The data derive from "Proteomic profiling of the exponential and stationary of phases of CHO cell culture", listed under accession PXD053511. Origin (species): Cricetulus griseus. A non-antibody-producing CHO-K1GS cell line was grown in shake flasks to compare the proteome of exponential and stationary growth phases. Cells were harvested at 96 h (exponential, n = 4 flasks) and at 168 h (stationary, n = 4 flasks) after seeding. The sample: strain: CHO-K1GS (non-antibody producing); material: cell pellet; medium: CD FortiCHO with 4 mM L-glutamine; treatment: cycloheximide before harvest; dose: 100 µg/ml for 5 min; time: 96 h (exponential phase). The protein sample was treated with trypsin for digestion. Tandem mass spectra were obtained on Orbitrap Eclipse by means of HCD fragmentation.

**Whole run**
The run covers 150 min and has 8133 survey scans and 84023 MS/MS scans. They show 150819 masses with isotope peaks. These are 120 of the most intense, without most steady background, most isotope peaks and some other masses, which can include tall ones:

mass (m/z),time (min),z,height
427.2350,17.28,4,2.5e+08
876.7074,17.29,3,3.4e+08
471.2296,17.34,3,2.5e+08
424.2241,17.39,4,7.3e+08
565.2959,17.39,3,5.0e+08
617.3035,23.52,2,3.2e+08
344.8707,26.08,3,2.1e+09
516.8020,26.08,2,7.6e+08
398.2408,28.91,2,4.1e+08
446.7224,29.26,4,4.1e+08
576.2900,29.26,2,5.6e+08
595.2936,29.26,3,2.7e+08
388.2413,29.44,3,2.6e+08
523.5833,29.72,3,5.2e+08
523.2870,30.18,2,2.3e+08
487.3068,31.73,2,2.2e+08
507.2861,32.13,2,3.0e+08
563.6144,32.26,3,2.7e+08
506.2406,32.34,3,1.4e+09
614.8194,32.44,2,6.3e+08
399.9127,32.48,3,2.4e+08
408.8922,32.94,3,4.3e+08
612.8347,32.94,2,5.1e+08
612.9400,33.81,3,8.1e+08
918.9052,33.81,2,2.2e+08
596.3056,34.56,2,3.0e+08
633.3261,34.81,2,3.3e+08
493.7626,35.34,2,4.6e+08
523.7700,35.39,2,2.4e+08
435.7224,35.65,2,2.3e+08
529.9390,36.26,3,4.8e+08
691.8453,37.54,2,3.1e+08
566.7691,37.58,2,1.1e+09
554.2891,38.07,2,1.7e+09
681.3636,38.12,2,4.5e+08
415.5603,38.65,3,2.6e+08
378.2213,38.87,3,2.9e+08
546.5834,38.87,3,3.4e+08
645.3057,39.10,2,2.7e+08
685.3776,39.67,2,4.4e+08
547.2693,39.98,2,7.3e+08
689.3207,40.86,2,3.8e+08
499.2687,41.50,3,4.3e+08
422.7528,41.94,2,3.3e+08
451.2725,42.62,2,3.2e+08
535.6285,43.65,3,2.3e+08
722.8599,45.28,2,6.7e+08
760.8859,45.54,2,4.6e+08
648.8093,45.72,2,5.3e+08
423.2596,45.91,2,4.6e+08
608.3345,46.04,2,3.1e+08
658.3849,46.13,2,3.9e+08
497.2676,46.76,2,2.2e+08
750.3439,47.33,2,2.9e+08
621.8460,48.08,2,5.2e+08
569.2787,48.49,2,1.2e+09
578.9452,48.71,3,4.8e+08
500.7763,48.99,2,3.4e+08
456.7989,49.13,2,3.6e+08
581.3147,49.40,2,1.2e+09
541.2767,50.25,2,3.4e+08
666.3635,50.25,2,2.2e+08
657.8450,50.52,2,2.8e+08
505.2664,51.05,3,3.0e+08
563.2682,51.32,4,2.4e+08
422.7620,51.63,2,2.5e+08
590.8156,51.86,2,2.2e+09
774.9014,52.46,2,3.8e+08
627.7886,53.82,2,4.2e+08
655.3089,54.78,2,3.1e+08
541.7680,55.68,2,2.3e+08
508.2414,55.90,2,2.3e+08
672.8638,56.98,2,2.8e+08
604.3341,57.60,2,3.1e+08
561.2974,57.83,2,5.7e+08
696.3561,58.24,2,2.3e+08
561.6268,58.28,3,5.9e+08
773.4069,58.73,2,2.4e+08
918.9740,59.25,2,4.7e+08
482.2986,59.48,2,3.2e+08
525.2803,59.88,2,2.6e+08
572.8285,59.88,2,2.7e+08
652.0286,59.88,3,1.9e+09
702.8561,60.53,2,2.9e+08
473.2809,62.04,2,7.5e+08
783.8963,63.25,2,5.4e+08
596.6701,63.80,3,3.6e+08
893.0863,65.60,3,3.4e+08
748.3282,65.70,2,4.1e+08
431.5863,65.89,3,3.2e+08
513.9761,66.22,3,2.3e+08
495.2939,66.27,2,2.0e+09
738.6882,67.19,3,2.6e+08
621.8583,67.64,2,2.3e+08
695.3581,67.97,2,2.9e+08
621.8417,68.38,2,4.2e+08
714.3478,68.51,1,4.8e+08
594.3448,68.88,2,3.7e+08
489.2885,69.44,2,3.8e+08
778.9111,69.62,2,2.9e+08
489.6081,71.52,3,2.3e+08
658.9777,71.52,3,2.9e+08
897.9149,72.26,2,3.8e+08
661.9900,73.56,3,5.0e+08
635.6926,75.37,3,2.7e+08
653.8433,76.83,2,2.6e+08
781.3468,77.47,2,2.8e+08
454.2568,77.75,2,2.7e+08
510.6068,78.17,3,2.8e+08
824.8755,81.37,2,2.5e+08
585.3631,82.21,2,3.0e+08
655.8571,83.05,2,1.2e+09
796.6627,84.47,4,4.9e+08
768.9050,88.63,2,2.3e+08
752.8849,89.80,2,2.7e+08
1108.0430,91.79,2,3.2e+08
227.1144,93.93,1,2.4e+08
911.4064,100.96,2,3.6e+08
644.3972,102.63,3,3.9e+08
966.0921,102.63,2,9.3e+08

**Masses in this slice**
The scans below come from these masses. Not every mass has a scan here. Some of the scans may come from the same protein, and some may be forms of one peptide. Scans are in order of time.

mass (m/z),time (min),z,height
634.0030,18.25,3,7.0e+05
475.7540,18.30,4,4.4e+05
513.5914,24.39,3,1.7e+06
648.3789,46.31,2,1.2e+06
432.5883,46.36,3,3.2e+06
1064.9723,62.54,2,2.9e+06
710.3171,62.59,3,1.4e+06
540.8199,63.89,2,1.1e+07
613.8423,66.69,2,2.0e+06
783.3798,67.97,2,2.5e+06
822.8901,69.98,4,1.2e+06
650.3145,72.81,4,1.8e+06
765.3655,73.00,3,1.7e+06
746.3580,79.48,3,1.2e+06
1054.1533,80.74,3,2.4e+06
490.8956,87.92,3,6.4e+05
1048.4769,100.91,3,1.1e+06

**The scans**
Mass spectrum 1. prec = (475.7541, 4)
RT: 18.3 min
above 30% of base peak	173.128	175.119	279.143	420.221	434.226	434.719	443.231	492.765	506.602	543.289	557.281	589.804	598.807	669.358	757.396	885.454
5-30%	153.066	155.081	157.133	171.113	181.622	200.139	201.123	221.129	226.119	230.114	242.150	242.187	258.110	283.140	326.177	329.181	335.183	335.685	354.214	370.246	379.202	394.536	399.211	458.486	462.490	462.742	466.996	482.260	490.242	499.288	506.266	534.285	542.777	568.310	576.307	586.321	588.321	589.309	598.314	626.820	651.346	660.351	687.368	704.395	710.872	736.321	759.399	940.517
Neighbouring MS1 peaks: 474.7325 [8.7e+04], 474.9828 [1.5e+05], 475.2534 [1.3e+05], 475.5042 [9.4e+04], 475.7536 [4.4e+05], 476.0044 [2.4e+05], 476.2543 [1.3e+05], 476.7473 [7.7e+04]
Putative peptide: KLQESTQTVQSLHGSTR
Match confidence: 99%
Protein: Serine/threonine-protein kinase MRCK beta (Cdc42bpb, A0A9J7JRI3)
Fragment matches: 175.119 -> y_1; 420.221 -> y_4; 557.281 -> y_5; 279.143 -> y_5 2+; 335.685 -> y_6 2+; 757.396 -> y_7; 379.202 -> y_7 2+; 885.454 -> y_8; 443.231 -> y_8 2+; 492.765 -> y_9 2+; 543.289 -> y_10 2+; 242.187 -> b_2; 370.246 -> b_3; 499.288 -> b_4; 586.321 -> b_5; 687.368 -> b_6; 434.226 -> y_8-H2O 2+; 434.719 -> y_8-NH3 2+; 534.285 -> y_10-H2O 2+; 598.314 -> y_11-H2O 2+; 598.807 -> y_11-NH3 2+; 482.260 -> b_4-NH3; 568.310 -> b_5-H2O; 669.358 -> b_6-H2O; 335.183 -> b_6-H2O 2+; 399.211 -> b_7-H2O 2+; 173.128 -> internal-TV-CO; 201.123 -> internal-TV; 230.114 -> internal-TQ; 242.150 -> internal-LQ; 258.110 -> internal-QE; 329.181 -> internal-QTV

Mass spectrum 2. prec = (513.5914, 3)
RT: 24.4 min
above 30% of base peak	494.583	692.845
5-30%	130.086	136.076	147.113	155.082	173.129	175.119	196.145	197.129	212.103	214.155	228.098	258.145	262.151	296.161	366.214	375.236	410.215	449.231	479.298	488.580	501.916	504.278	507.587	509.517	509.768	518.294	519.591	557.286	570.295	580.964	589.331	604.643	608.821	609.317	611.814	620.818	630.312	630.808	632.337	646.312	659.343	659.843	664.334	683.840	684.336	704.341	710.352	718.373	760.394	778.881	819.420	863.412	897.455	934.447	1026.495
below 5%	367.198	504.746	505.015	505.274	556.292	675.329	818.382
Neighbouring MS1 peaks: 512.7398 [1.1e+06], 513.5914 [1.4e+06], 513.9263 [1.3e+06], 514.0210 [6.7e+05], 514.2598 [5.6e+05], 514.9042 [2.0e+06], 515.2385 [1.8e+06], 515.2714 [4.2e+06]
Putative peptide: GPGSTLEHQQEISR
Match confidence: 99%
Protein: Serine/threonine-protein kinase MRCK beta (Cdc42bpb, A0A9J7JRI3)
Fragment matches: 175.119 -> y_1; 262.151 -> y_2; 375.236 -> y_3; 504.278 -> y_4; 632.337 -> y_5; 760.394 -> y_6; 897.455 -> y_7; 449.231 -> y_7 2+; 1026.495 -> y_8; 570.295 -> y_9 2+; 620.818 -> y_10 2+; 664.334 -> y_11 2+; 692.845 -> y_12 2+; 494.583 -> y_13 3+; 155.082 -> b_2; 212.103 -> b_3; 504.746 -> y_8-H2O 2+; 611.814 -> y_10-H2O 2+; 683.840 -> y_12-H2O 2+; 684.336 -> y_12-NH3 2+; 630.312 -> b_12-H2O 2+; 507.587 -> prec-H2O 3+
Further peaks fit a co-eluting peptide: QIAAIHKDLEDTEANKEK/4 at m/z 514.02, with 147.113 -> y_1; 518.294 -> y_4; 589.331 -> y_5; 718.373 -> y_6; 819.420 -> y_7; 934.447 -> y_8

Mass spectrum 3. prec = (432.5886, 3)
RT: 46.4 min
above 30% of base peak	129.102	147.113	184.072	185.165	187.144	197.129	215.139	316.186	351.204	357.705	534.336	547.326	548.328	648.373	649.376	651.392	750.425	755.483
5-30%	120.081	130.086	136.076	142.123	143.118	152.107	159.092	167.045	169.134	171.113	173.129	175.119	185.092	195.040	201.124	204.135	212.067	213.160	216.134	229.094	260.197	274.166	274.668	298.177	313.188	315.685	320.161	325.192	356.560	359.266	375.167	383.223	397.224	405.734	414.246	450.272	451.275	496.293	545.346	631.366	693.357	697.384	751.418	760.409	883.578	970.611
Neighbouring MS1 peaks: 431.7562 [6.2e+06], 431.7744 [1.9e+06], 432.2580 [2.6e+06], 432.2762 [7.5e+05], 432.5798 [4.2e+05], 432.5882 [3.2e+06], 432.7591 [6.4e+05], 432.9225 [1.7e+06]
Putative peptide: NNPSKPLWVIK
Match confidence: 99%
Protein: WD repeat-containing protein 1 (Wdr1, A0A9J7EYX9)
Fragment matches: 147.113 -> y_1; 260.197 -> y_2; 359.266 -> y_3; 545.346 -> y_4; 755.483 -> y_6; 883.578 -> y_7; 970.611 -> y_8; 534.336 -> y_9 2+; 356.560 -> y_9 3+; 229.094 -> b_2; 751.418 -> b_7; 129.102 -> y_1-H2O; 130.086 -> y_1-NH3; 212.067 -> b_2-NH3; 313.188 -> internal-PSK; 397.224 -> internal-PLW; 496.293 -> internal-PLWV; 159.092 -> imm(W)
Further peaks fit a co-eluting peptide: LTTPVFGK/2 at m/z 431.76, with 204.135 -> y_2; 215.139 -> b_2; 316.186 -> b_3; 351.204 -> y_3; 450.272 -> y_4; 547.326 -> y_5; 648.373 -> y_6

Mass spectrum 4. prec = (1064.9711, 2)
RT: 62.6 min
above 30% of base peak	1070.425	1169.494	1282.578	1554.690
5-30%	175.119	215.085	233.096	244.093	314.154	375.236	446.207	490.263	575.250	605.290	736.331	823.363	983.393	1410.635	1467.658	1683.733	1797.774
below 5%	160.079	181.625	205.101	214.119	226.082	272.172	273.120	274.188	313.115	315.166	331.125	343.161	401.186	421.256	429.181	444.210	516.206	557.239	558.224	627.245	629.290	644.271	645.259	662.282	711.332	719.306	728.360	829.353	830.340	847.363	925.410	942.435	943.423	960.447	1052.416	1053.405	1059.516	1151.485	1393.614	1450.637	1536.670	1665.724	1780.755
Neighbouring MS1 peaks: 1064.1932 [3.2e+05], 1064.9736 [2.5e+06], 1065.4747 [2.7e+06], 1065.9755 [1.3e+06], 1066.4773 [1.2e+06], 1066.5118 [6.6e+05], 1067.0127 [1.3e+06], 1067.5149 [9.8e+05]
Putative peptide: MTVNESGQLVSC[Carbamidomethyl]SMDDTVR
Match confidence: 99%
Protein: WD repeat-containing protein 1 (Wdr1, A0A9J7EYX9)
Fragment matches: 175.119 -> y_1; 274.188 -> y_2; 375.236 -> y_3; 490.263 -> y_4; 605.290 -> y_5; 736.331 -> y_6; 823.363 -> y_7; 983.393 -> y_8; 1070.425 -> y_9; 1169.494 -> y_10; 1282.578 -> y_11; 1410.635 -> y_12; 1467.658 -> y_13; 1554.690 -> y_14; 1683.733 -> y_15; 1797.774 -> y_16; 233.096 -> b_2; 446.207 -> b_4; 575.250 -> b_5; 662.282 -> b_6; 719.306 -> b_7; 847.363 -> b_8; 960.447 -> b_9; 1059.516 -> b_10; 1393.614 -> b_13; 1052.416 -> y_9-H2O; 1053.405 -> y_9-NH3; 1151.485 -> y_10-H2O; 1450.637 -> y_13-NH3; 1536.670 -> y_14-H2O; 1665.724 -> y_15-H2O; 1780.755 -> y_16-NH3; 215.085 -> b_2-H2O; 314.154 -> b_3-H2O; 429.181 -> b_4-NH3; 557.239 -> b_5-H2O; 558.224 -> b_5-NH3; 644.271 -> b_6-H2O; 645.259 -> b_6-NH3; 829.353 -> b_8-H2O; 830.340 -> b_8-NH3; 942.435 -> b_9-H2O; 943.423 -> b_9-NH3; 205.101 -> a_2; 214.119 -> internal-VN; 226.082 -> internal-NE-H2O; 244.093 -> internal-NE; 273.120 -> internal-SGQ; 313.115 -> internal-NES-H2O; 315.166 -> internal-TVN; 331.125 -> internal-NES; 343.161 -> internal-VNE; 444.210 -> internal-TVNE

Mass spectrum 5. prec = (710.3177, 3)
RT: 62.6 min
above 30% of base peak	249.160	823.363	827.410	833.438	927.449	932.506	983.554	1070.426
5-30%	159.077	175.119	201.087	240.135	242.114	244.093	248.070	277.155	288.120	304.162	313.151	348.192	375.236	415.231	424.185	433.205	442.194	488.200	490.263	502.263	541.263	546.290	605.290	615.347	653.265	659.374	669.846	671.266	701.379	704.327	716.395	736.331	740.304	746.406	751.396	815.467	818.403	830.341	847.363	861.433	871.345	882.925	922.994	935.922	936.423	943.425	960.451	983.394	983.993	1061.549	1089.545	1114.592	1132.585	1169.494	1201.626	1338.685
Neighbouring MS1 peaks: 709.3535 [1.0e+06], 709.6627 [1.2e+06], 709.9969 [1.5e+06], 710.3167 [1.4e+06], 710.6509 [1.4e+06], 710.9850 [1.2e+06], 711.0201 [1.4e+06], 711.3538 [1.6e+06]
The same neutral mass as scan 4, in a different charge state and at about the same time. The peaks in common include that scan's y_3, y_4, y_5, y_6, y_7, y_8, y_9 and y_10.
Putative peptide: MTVNESGQLVSC[Carbamidomethyl]SMDDTVR
Match confidence: 99%
Protein: WD repeat-containing protein 1 (Wdr1, A0A9J7EYX9)
Fragment matches: 175.119 -> y_1; 375.236 -> y_3; 490.263 -> y_4; 605.290 -> y_5; 736.331 -> y_6; 823.363 -> y_7; 983.394 -> y_8; 1070.426 -> y_9; 1169.494 -> y_10; 847.363 -> b_8; 960.451 -> b_9; 830.341 -> b_8-NH3; 943.425 -> b_9-NH3

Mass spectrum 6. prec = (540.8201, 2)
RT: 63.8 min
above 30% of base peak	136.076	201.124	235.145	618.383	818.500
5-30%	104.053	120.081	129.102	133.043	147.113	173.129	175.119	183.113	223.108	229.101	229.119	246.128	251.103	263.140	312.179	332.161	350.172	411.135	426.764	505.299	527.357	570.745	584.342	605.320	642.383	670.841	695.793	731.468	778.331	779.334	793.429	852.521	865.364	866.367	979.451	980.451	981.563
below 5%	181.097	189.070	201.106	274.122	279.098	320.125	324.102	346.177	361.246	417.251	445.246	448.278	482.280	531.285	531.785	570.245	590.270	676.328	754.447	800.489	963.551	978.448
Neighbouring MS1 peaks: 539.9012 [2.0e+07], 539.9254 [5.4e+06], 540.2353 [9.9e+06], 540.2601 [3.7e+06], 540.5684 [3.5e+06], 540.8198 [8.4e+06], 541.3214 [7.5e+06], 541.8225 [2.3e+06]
Putative peptide: VYSILGSTLK
Match confidence: 99%
Protein: WD repeat-containing protein 1 (Wdr1, A0A9J7EYX9)
Fragment matches: 147.113 -> y_1; 361.246 -> y_3; 448.278 -> y_4; 505.299 -> y_5; 618.383 -> y_6; 731.468 -> y_7; 818.500 -> y_8; 981.563 -> y_9; 263.140 -> b_2; 350.172 -> b_3; 129.102 -> y_1-H2O; 800.489 -> y_8-H2O; 963.551 -> y_9-H2O; 482.280 -> y_9-H2O 2+; 332.161 -> b_3-H2O; 445.246 -> b_4-H2O; 235.145 -> a_2; 173.129 -> internal-SI-CO; 183.113 -> internal-SI-H2O; 201.124 -> internal-SI; 223.108 -> internal-YS-CO; 251.103 -> internal-YS; 136.076 -> imm(Y)
Further peaks fit a co-eluting peptide: DLSYC[Carbamidomethyl]LSGMYDHR/3 at m/z 539.57, with 175.119 -> y_1; 229.119 -> b_2; 312.179 -> y_2; 590.270 -> y_4; 778.331 -> y_6; 865.364 -> y_7; 978.448 -> y_8

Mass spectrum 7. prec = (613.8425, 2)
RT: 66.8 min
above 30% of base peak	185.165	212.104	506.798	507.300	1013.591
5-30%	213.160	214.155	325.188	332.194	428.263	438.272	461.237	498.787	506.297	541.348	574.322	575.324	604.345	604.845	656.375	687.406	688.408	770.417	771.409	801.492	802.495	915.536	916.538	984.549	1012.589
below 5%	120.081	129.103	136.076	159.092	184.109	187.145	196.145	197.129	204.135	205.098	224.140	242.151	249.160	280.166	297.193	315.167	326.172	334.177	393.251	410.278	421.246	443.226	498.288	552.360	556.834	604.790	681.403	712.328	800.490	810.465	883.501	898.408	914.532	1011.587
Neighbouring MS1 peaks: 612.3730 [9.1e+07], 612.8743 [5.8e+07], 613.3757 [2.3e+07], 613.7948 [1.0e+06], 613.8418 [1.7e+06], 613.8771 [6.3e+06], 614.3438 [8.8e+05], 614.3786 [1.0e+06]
Putative peptide: [Gln->pyro-Glu]-QISDLRLDVGK
Match confidence: 40%
Alternative assignments: anything else - 60%
Protein: Dapper homolog 1 isoform X2 (Dact1, A0A9J7JSL8), if the peptide is right
Fragment matches: 204.135 -> y_2; 687.406 -> y_6; 800.490 -> y_7; 915.536 -> y_8; 129.103 -> y_1-H2O; 984.549 -> y_9-H2O; 197.129 -> a_2; 604.845 -> prec-H2O 2+
Further peaks fit a co-eluting peptide: IVPNILLEQGK/2 at m/z 612.37, with 213.160 -> b_2; 332.194 -> y_3; 461.237 -> y_4; 574.322 -> y_5; 914.532 -> y_8; 1011.587 -> y_9

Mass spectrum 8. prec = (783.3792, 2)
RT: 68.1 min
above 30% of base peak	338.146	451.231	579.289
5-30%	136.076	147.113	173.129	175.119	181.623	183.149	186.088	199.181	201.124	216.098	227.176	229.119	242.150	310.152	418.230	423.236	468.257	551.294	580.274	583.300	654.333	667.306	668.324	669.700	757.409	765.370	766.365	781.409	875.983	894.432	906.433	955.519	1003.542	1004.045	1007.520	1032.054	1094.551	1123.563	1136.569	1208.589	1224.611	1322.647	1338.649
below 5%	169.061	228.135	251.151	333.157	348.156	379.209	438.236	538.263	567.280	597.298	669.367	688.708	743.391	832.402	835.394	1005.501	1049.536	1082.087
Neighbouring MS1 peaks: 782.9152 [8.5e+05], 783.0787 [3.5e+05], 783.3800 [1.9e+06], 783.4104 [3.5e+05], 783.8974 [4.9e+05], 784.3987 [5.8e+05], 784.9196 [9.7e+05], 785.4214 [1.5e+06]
Putative peptide: DLENSLQVEAYER
Match confidence: 90%
Protein: Serine/threonine-protein kinase MRCK beta (Cdc42bpb, A0A9J7JRI3)
Fragment matches: 175.119 -> y_1; 538.263 -> y_4; 667.306 -> y_5; 894.432 -> y_7; 1007.520 -> y_8; 1094.551 -> y_9; 1208.589 -> y_10; 229.119 -> b_2; 201.124 -> a_2; 136.076 -> imm(Y)

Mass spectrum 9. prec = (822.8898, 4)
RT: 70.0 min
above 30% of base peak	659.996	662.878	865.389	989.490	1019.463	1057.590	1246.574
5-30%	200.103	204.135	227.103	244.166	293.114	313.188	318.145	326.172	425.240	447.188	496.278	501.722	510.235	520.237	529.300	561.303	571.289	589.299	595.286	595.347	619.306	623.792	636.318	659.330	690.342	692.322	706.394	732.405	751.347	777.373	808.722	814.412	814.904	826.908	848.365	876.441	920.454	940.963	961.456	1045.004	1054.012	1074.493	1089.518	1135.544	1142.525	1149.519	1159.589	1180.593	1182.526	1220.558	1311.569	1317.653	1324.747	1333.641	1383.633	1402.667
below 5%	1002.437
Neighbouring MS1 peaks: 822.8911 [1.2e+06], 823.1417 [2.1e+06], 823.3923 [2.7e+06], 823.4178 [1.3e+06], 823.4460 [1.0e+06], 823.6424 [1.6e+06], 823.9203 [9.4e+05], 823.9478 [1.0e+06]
Putative peptide: KC[Carbamidomethyl]FSIDNPGYEPEVVAVHPGGDMVAVGGSDGK
Match confidence: 99%
Protein: WD repeat-containing protein 1 (Wdr1, A0A9J7EYX9)
Fragment matches: 204.135 -> y_2; 520.237 -> y_6; 619.306 -> y_7; 690.342 -> y_8; 920.454 -> y_10; 1149.519 -> y_13; 1246.574 -> y_14; 623.792 -> y_14 2+; 1383.633 -> y_15; 692.322 -> y_15 2+; 777.373 -> y_17 2+; 826.908 -> y_18 2+; 876.441 -> y_19 2+; 940.963 -> y_20 2+; 989.490 -> y_21 2+; 659.996 -> y_21 3+; 1054.012 -> y_22 2+; 1135.544 -> y_23 2+; 808.722 -> y_25 3+; 636.318 -> b_5; 751.347 -> b_6; 865.389 -> b_7; 1019.463 -> b_9; 510.235 -> b_9 2+; 1182.526 -> b_10; 1311.569 -> b_11; 1074.493 -> y_12-H2O; 1045.004 -> y_22-H2O 2+; 848.365 -> b_7-NH3; 1002.437 -> b_9-NH3; 501.722 -> b_9-NH3 2+; 227.103 -> internal-EP; 293.114 -> internal-YE; 318.145 -> internal-PGY; 326.172 -> internal-PEV; 425.240 -> internal-PEVV; 447.188 -> internal-PGYE; 496.278 -> internal-PEVVA; 595.347 -> internal-PEVVAV
Further peaks fit a co-eluting peptide: NTIHEMFLSTLDPK/2 at m/z 823.42, with 244.166 -> y_2; 595.286 -> b_5; 1180.593 -> y_10; 1317.653 -> y_11; 1402.667 -> b_12

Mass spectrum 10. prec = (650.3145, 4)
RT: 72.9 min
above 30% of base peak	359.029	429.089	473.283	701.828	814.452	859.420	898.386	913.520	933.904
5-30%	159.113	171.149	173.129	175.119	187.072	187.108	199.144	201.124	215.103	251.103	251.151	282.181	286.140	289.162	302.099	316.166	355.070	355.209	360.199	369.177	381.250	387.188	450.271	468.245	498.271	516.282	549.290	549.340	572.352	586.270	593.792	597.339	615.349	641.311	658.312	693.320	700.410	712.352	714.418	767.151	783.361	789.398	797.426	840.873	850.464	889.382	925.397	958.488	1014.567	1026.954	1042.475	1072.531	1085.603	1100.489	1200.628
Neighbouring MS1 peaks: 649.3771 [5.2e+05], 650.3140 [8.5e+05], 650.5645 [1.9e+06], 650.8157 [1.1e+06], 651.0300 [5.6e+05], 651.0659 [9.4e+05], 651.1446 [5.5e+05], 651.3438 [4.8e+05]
Putative peptide: VVTVFSVADDYSENNVFYGHHAK
Match confidence: 99%
Protein: WD repeat-containing protein 1 (Wdr1, A0A9J7EYX9)
Fragment matches: 355.209 -> y_3; 549.290 -> y_5; 712.352 -> y_6; 859.420 -> y_7; 958.488 -> y_8; 1072.531 -> y_9; 593.792 -> y_10 2+; 658.312 -> y_11 2+; 701.828 -> y_12 2+; 783.361 -> y_13 2+; 840.873 -> y_14 2+; 898.386 -> y_15 2+; 933.904 -> y_16 2+; 1026.954 -> y_18 2+; 1100.489 -> y_19 2+; 199.144 -> b_2; 201.124 -> y_2-NH3; 693.320 -> y_12-NH3 2+; 889.382 -> y_15-H2O 2+; 925.397 -> y_16-NH3 2+; 282.181 -> b_3-H2O; 381.250 -> b_4-H2O; 615.349 -> b_6-H2O; 714.418 -> b_7-H2O; 171.149 -> a_2; 286.140 -> internal-VAD; 302.099 -> internal-ADD

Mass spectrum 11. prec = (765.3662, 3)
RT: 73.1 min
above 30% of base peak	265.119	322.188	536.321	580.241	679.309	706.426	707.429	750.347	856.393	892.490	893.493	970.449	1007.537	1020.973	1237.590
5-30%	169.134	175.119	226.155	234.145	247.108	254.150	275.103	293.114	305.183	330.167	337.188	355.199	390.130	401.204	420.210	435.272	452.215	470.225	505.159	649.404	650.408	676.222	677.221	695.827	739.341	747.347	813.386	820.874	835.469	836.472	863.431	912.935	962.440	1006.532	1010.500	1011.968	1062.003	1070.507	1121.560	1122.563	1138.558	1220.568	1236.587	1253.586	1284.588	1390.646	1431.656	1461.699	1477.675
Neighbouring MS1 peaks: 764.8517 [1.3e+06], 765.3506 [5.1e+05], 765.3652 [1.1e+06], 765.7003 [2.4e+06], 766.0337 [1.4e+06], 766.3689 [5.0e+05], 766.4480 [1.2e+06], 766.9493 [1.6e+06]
Putative peptide: GPVTDLAYSHDGAFLAVC[Carbamidomethyl]DASK
Match confidence: 99%
Protein: WD repeat-containing protein 1 (Wdr1, A0A9J7EYX9)
Fragment matches: 234.145 -> y_2; 305.183 -> y_3; 420.210 -> y_4; 580.241 -> y_5; 679.309 -> y_6; 750.347 -> y_7; 863.431 -> y_8; 1010.500 -> y_9; 1138.558 -> y_11; 1253.586 -> y_12; 1390.646 -> y_13; 695.827 -> y_13 2+; 1477.675 -> y_14; 739.341 -> y_14 2+; 820.874 -> y_15 2+; 856.393 -> y_16 2+; 912.935 -> y_17 2+; 970.449 -> y_18 2+; 1020.973 -> y_19 2+; 1070.507 -> y_20 2+; 254.150 -> b_3; 355.199 -> b_4; 470.225 -> b_5; 1284.588 -> b_13; 1431.656 -> b_14; 1011.968 -> y_19-H2O 2+; 337.188 -> b_4-H2O; 452.215 -> b_5-H2O; 226.155 -> a_3; 330.167 -> internal-TDL; 401.204 -> internal-TDLA

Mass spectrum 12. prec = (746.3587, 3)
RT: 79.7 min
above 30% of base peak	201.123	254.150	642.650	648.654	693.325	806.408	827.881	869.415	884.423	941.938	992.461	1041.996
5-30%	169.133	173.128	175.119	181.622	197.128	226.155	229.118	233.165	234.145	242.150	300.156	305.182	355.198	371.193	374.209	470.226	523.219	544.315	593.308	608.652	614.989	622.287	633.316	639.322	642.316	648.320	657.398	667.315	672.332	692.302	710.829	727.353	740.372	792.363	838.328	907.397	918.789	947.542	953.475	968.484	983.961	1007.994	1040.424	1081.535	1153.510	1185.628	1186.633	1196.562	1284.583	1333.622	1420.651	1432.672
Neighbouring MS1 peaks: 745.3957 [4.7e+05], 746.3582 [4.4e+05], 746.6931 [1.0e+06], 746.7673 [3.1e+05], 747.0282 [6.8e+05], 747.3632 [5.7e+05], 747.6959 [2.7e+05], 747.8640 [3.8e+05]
Against scan 11, this peptide measures about 57.02 Da lighter. Shared peaks include that scan's b_3, b_4, b_5, b_13, y_2 and y_3. Moved by the same mass: scan 11's y_5 to 523.219, y_6 to 622.287, y_7 to 693.325, y_8 to 806.408, y_9 to 953.475.
Putative peptide: GPVTDLAYSHDGAFLAVCDASK
Match confidence: 99%
Protein: WD repeat-containing protein 1 (Wdr1, A0A9J7EYX9)
Fragment matches: 234.145 -> y_2; 305.182 -> y_3; 523.219 -> y_5; 622.287 -> y_6; 693.325 -> y_7; 806.408 -> y_8; 953.475 -> y_9; 1081.535 -> y_11; 1196.562 -> y_12; 1333.622 -> y_13; 667.315 -> y_13 2+; 1420.651 -> y_14; 710.829 -> y_14 2+; 792.363 -> y_15 2+; 827.881 -> y_16 2+; 884.423 -> y_17 2+; 941.938 -> y_18 2+; 992.461 -> y_19 2+; 1041.996 -> y_20 2+; 727.353 -> y_21 3+; 254.150 -> b_3; 355.198 -> b_4; 470.226 -> b_5; 1284.583 -> b_13; 226.155 -> a_3; 169.133 -> internal-PV-CO; 173.128 -> internal-VT-CO; 197.128 -> internal-PV; 201.123 -> internal-VT; 229.118 -> internal-DL; 300.156 -> internal-DLA

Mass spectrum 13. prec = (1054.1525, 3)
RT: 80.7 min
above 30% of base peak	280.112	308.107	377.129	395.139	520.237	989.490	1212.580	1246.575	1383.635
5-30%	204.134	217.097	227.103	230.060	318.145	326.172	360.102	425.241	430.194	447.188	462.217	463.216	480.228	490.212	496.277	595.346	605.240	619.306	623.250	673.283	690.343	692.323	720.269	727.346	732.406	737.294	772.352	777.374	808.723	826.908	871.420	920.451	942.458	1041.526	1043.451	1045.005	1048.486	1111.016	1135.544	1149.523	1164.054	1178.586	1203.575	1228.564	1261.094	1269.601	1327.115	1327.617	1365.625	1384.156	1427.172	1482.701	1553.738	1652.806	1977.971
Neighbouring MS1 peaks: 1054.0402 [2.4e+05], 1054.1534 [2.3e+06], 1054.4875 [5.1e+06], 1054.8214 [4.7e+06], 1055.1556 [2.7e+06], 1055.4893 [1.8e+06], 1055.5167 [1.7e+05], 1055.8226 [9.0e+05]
Compared with scan 9, the neutral mass is about 128.09 Da lighter. Shared peaks include that scan's y_13, y_14, y_15, y_15 2+, y_17 2+, y_18 2+, y_21 2+ and y_23 2+. Shifted by that mass: scan 9's b_6 to 623.250 (b_5 here), b_7 to 737.294 (b_6 here).
Putative peptide: C[Carbamidomethyl]FSIDNPGYEPEVVAVHPGGDMVAVGGSDGK
Match confidence: 99%
Protein: WD repeat-containing protein 1 (Wdr1, A0A9J7EYX9)
Fragment matches: 204.134 -> y_2; 463.216 -> y_5; 520.237 -> y_6; 619.306 -> y_7; 690.343 -> y_8; 920.451 -> y_10; 1149.523 -> y_13; 1246.575 -> y_14; 1383.635 -> y_15; 692.323 -> y_15 2+; 1482.701 -> y_16; 1553.738 -> y_17; 777.374 -> y_17 2+; 1652.806 -> y_18; 826.908 -> y_18 2+; 1977.971 -> y_21; 989.490 -> y_21 2+; 1135.544 -> y_23 2+; 1164.054 -> y_24 2+; 1212.580 -> y_25 2+; 1269.601 -> y_26 2+; 1327.115 -> y_27 2+; 1427.172 -> y_29 2+; 308.107 -> b_2; 395.139 -> b_3; 623.250 -> b_5; 737.294 -> b_6; 1228.564 -> y_14-H2O; 1365.625 -> y_15-H2O; 1045.005 -> y_22-H2O 2+; 1203.575 -> y_25-H2O 2+; 1261.094 -> y_26-NH3 2+; 377.129 -> b_3-H2O; 490.212 -> b_4-H2O; 605.240 -> b_5-H2O; 720.269 -> b_6-NH3; 280.112 -> a_2; 227.103 -> internal-EP; 318.145 -> internal-PGY; 326.172 -> internal-PEV; 425.241 -> internal-PEVV; 430.194 -> internal-SIDN; 447.188 -> internal-PGYE; 496.277 -> internal-PEVVA; 595.346 -> internal-PEVVAV; 673.283 -> internal-PGYEPE; 1327.617 -> y_27 2+ iso1

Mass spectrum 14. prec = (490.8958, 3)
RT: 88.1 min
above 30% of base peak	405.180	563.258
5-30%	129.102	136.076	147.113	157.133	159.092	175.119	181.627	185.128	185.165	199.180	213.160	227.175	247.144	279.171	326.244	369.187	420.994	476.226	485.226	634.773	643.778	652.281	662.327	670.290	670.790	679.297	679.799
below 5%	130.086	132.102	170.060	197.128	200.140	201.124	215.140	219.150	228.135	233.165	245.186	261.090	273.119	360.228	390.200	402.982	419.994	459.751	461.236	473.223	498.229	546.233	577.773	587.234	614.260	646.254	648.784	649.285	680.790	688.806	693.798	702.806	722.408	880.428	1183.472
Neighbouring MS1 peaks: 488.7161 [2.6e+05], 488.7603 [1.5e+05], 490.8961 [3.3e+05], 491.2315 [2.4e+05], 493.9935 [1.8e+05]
Putative peptide: LALFNPDVSWDR with a calcium ion in place of two protons (+37.947 Da) (unlocalised)
Match confidence: 90%
Protein: Cytochrome c oxidase subunit NDUFA4 (Ndufa4, A0A3L7IK36)
Fragment matches: 175.119 -> y_1; 476.226 -> y_3; 563.258 -> y_4; 662.327 -> y_5; 587.234 -> y_9 2+; 643.778 -> y_10 2+; 679.297 -> y_11 2+; 185.128 -> b_2; 273.119 -> y_2-NH3; 546.233 -> y_4-NH3; 634.773 -> y_10-H2O 2+; 670.290 -> y_11-H2O 2+; 670.790 -> y_11-NH3 2+; 157.133 -> a_2; 159.092 -> imm(W); 679.799 -> y_11 2+ iso1

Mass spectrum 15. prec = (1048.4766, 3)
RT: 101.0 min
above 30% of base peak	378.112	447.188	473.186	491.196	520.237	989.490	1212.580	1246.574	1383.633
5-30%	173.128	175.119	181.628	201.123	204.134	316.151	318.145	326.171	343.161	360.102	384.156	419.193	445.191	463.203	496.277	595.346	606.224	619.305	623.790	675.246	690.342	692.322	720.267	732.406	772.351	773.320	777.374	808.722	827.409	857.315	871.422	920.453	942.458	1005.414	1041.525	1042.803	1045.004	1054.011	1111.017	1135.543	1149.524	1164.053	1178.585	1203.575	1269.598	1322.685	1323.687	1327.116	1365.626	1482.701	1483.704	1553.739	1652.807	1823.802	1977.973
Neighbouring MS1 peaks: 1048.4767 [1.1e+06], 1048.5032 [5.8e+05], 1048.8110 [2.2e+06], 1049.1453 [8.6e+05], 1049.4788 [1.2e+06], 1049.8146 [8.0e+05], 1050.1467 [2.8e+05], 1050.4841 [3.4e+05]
Relative to scan 13, the neutral mass is about 17.03 Da lighter. Shared peaks include that scan's y_18, y_21, y_21 2+, y_23 2+, y_24 2+, y_25 2+, y_26 2+ and y_27 2+. Shifted by that mass: that scan's b_3 to 378.112, b_5 to 606.224, b_6 to 720.267.
Putative peptide: C[Pyro-carbamidomethyl]FSIDNPGYEPEVVAVHPGGDMVAVGGSDGK
Match confidence: 70%
Alternative assignments: anything else - 30%
Protein: WD repeat-containing protein 1 (Wdr1, A0A9J7EYX9), if the peptide is right
Fragment matches: 204.134 -> y_2; 520.237 -> y_6; 619.305 -> y_7; 690.342 -> y_8; 920.453 -> y_10; 1149.524 -> y_13; 1246.574 -> y_14; 623.790 -> y_14 2+; 1383.633 -> y_15; 692.322 -> y_15 2+; 1482.701 -> y_16; 1553.739 -> y_17; 777.374 -> y_17 2+; 1652.807 -> y_18; 1977.973 -> y_21; 989.490 -> y_21 2+; 1054.011 -> y_22 2+; 1135.543 -> y_23 2+; 1164.053 -> y_24 2+; 1212.580 -> y_25 2+; 1269.598 -> y_26 2+; 1327.116 -> y_27 2+; 378.112 -> b_3; 491.196 -> b_4; 606.224 -> b_5; 720.267 -> b_6; 1365.626 -> y_15-H2O; 1045.004 -> y_22-H2O 2+; 1203.575 -> y_25-H2O 2+; 360.102 -> b_3-H2O; 473.186 -> b_4-H2O; 857.315 -> b_8-NH3; 463.203 -> a_4; 1042.803 -> prec-NH3 3+; 173.128 -> internal-SI-CO; 201.123 -> internal-SI; 316.151 -> internal-SID; 318.145 -> internal-PGY; 326.171 -> internal-PEV; 343.161 -> internal-IDN; 447.188 -> internal-PGYE; 496.277 -> internal-PEVVA; 595.346 -> internal-PEVVAV; 1483.704 -> y_16 iso1

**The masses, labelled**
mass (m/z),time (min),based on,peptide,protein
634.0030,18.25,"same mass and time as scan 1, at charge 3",KLQESTQTVQSLHGSTR,Cdc42bpb
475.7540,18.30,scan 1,KLQESTQTVQSLHGSTR,Cdc42bpb
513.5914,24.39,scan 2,GPGSTLEHQQEISR,Cdc42bpb
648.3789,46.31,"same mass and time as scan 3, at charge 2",NNPSKPLWVIK,Wdr1
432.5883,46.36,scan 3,NNPSKPLWVIK,Wdr1
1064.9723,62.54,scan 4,MTVNESGQLVSC[Carbamidomethyl]SMDDTVR,Wdr1
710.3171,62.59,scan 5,MTVNESGQLVSC[Carbamidomethyl]SMDDTVR,Wdr1
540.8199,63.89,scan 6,VYSILGSTLK,Wdr1
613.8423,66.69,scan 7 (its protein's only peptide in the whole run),[Gln->pyro-Glu]-QISDLRLDVGK (only a guess),"Dact1, if the peptide is right (rests on one peptide)"
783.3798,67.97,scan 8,DLENSLQVEAYER,Cdc42bpb
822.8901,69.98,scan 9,KC[Carbamidomethyl]FSIDNPGYEPEVVAVHPGGDMVAVGGSDGK,Wdr1
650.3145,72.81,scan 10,VVTVFSVADDYSENNVFYGHHAK,Wdr1
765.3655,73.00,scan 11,GPVTDLAYSHDGAFLAVC[Carbamidomethyl]DASK,Wdr1
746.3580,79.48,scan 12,GPVTDLAYSHDGAFLAVCDASK,Wdr1
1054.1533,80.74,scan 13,C[Carbamidomethyl]FSIDNPGYEPEVVAVHPGGDMVAVGGSDGK,Wdr1
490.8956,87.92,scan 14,"LALFNPDVSWDR and a calcium ion in place of two protons (+37.947 Da), position not fixed by the fragments",Ndufa4
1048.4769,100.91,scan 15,C[Pyro-carbamidomethyl]FSIDNPGYEPEVVAVHPGGDMVAVGGSDGK (uncertain),"Wdr1, if the peptide is right"

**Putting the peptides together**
- Scans 1, 2 and 8: 3 peptides of Serine/threonine-protein kinase MRCK beta (Cdc42bpb, A0A9J7JRI3). These scans cover residues 433-445, 460-476 and 672-685 of its 1739 residues.
- Scans 3, 4, 5, 6, 9, 10, 11, 12 and 13: 7 peptides of WD repeat-containing protein 1 (Wdr1, A0A9J7EYX9). These scans cover residues 307-317, 371-389, 437-468, 471-480 and 490-534 of its 606 residues. Scan 15 may belong here too.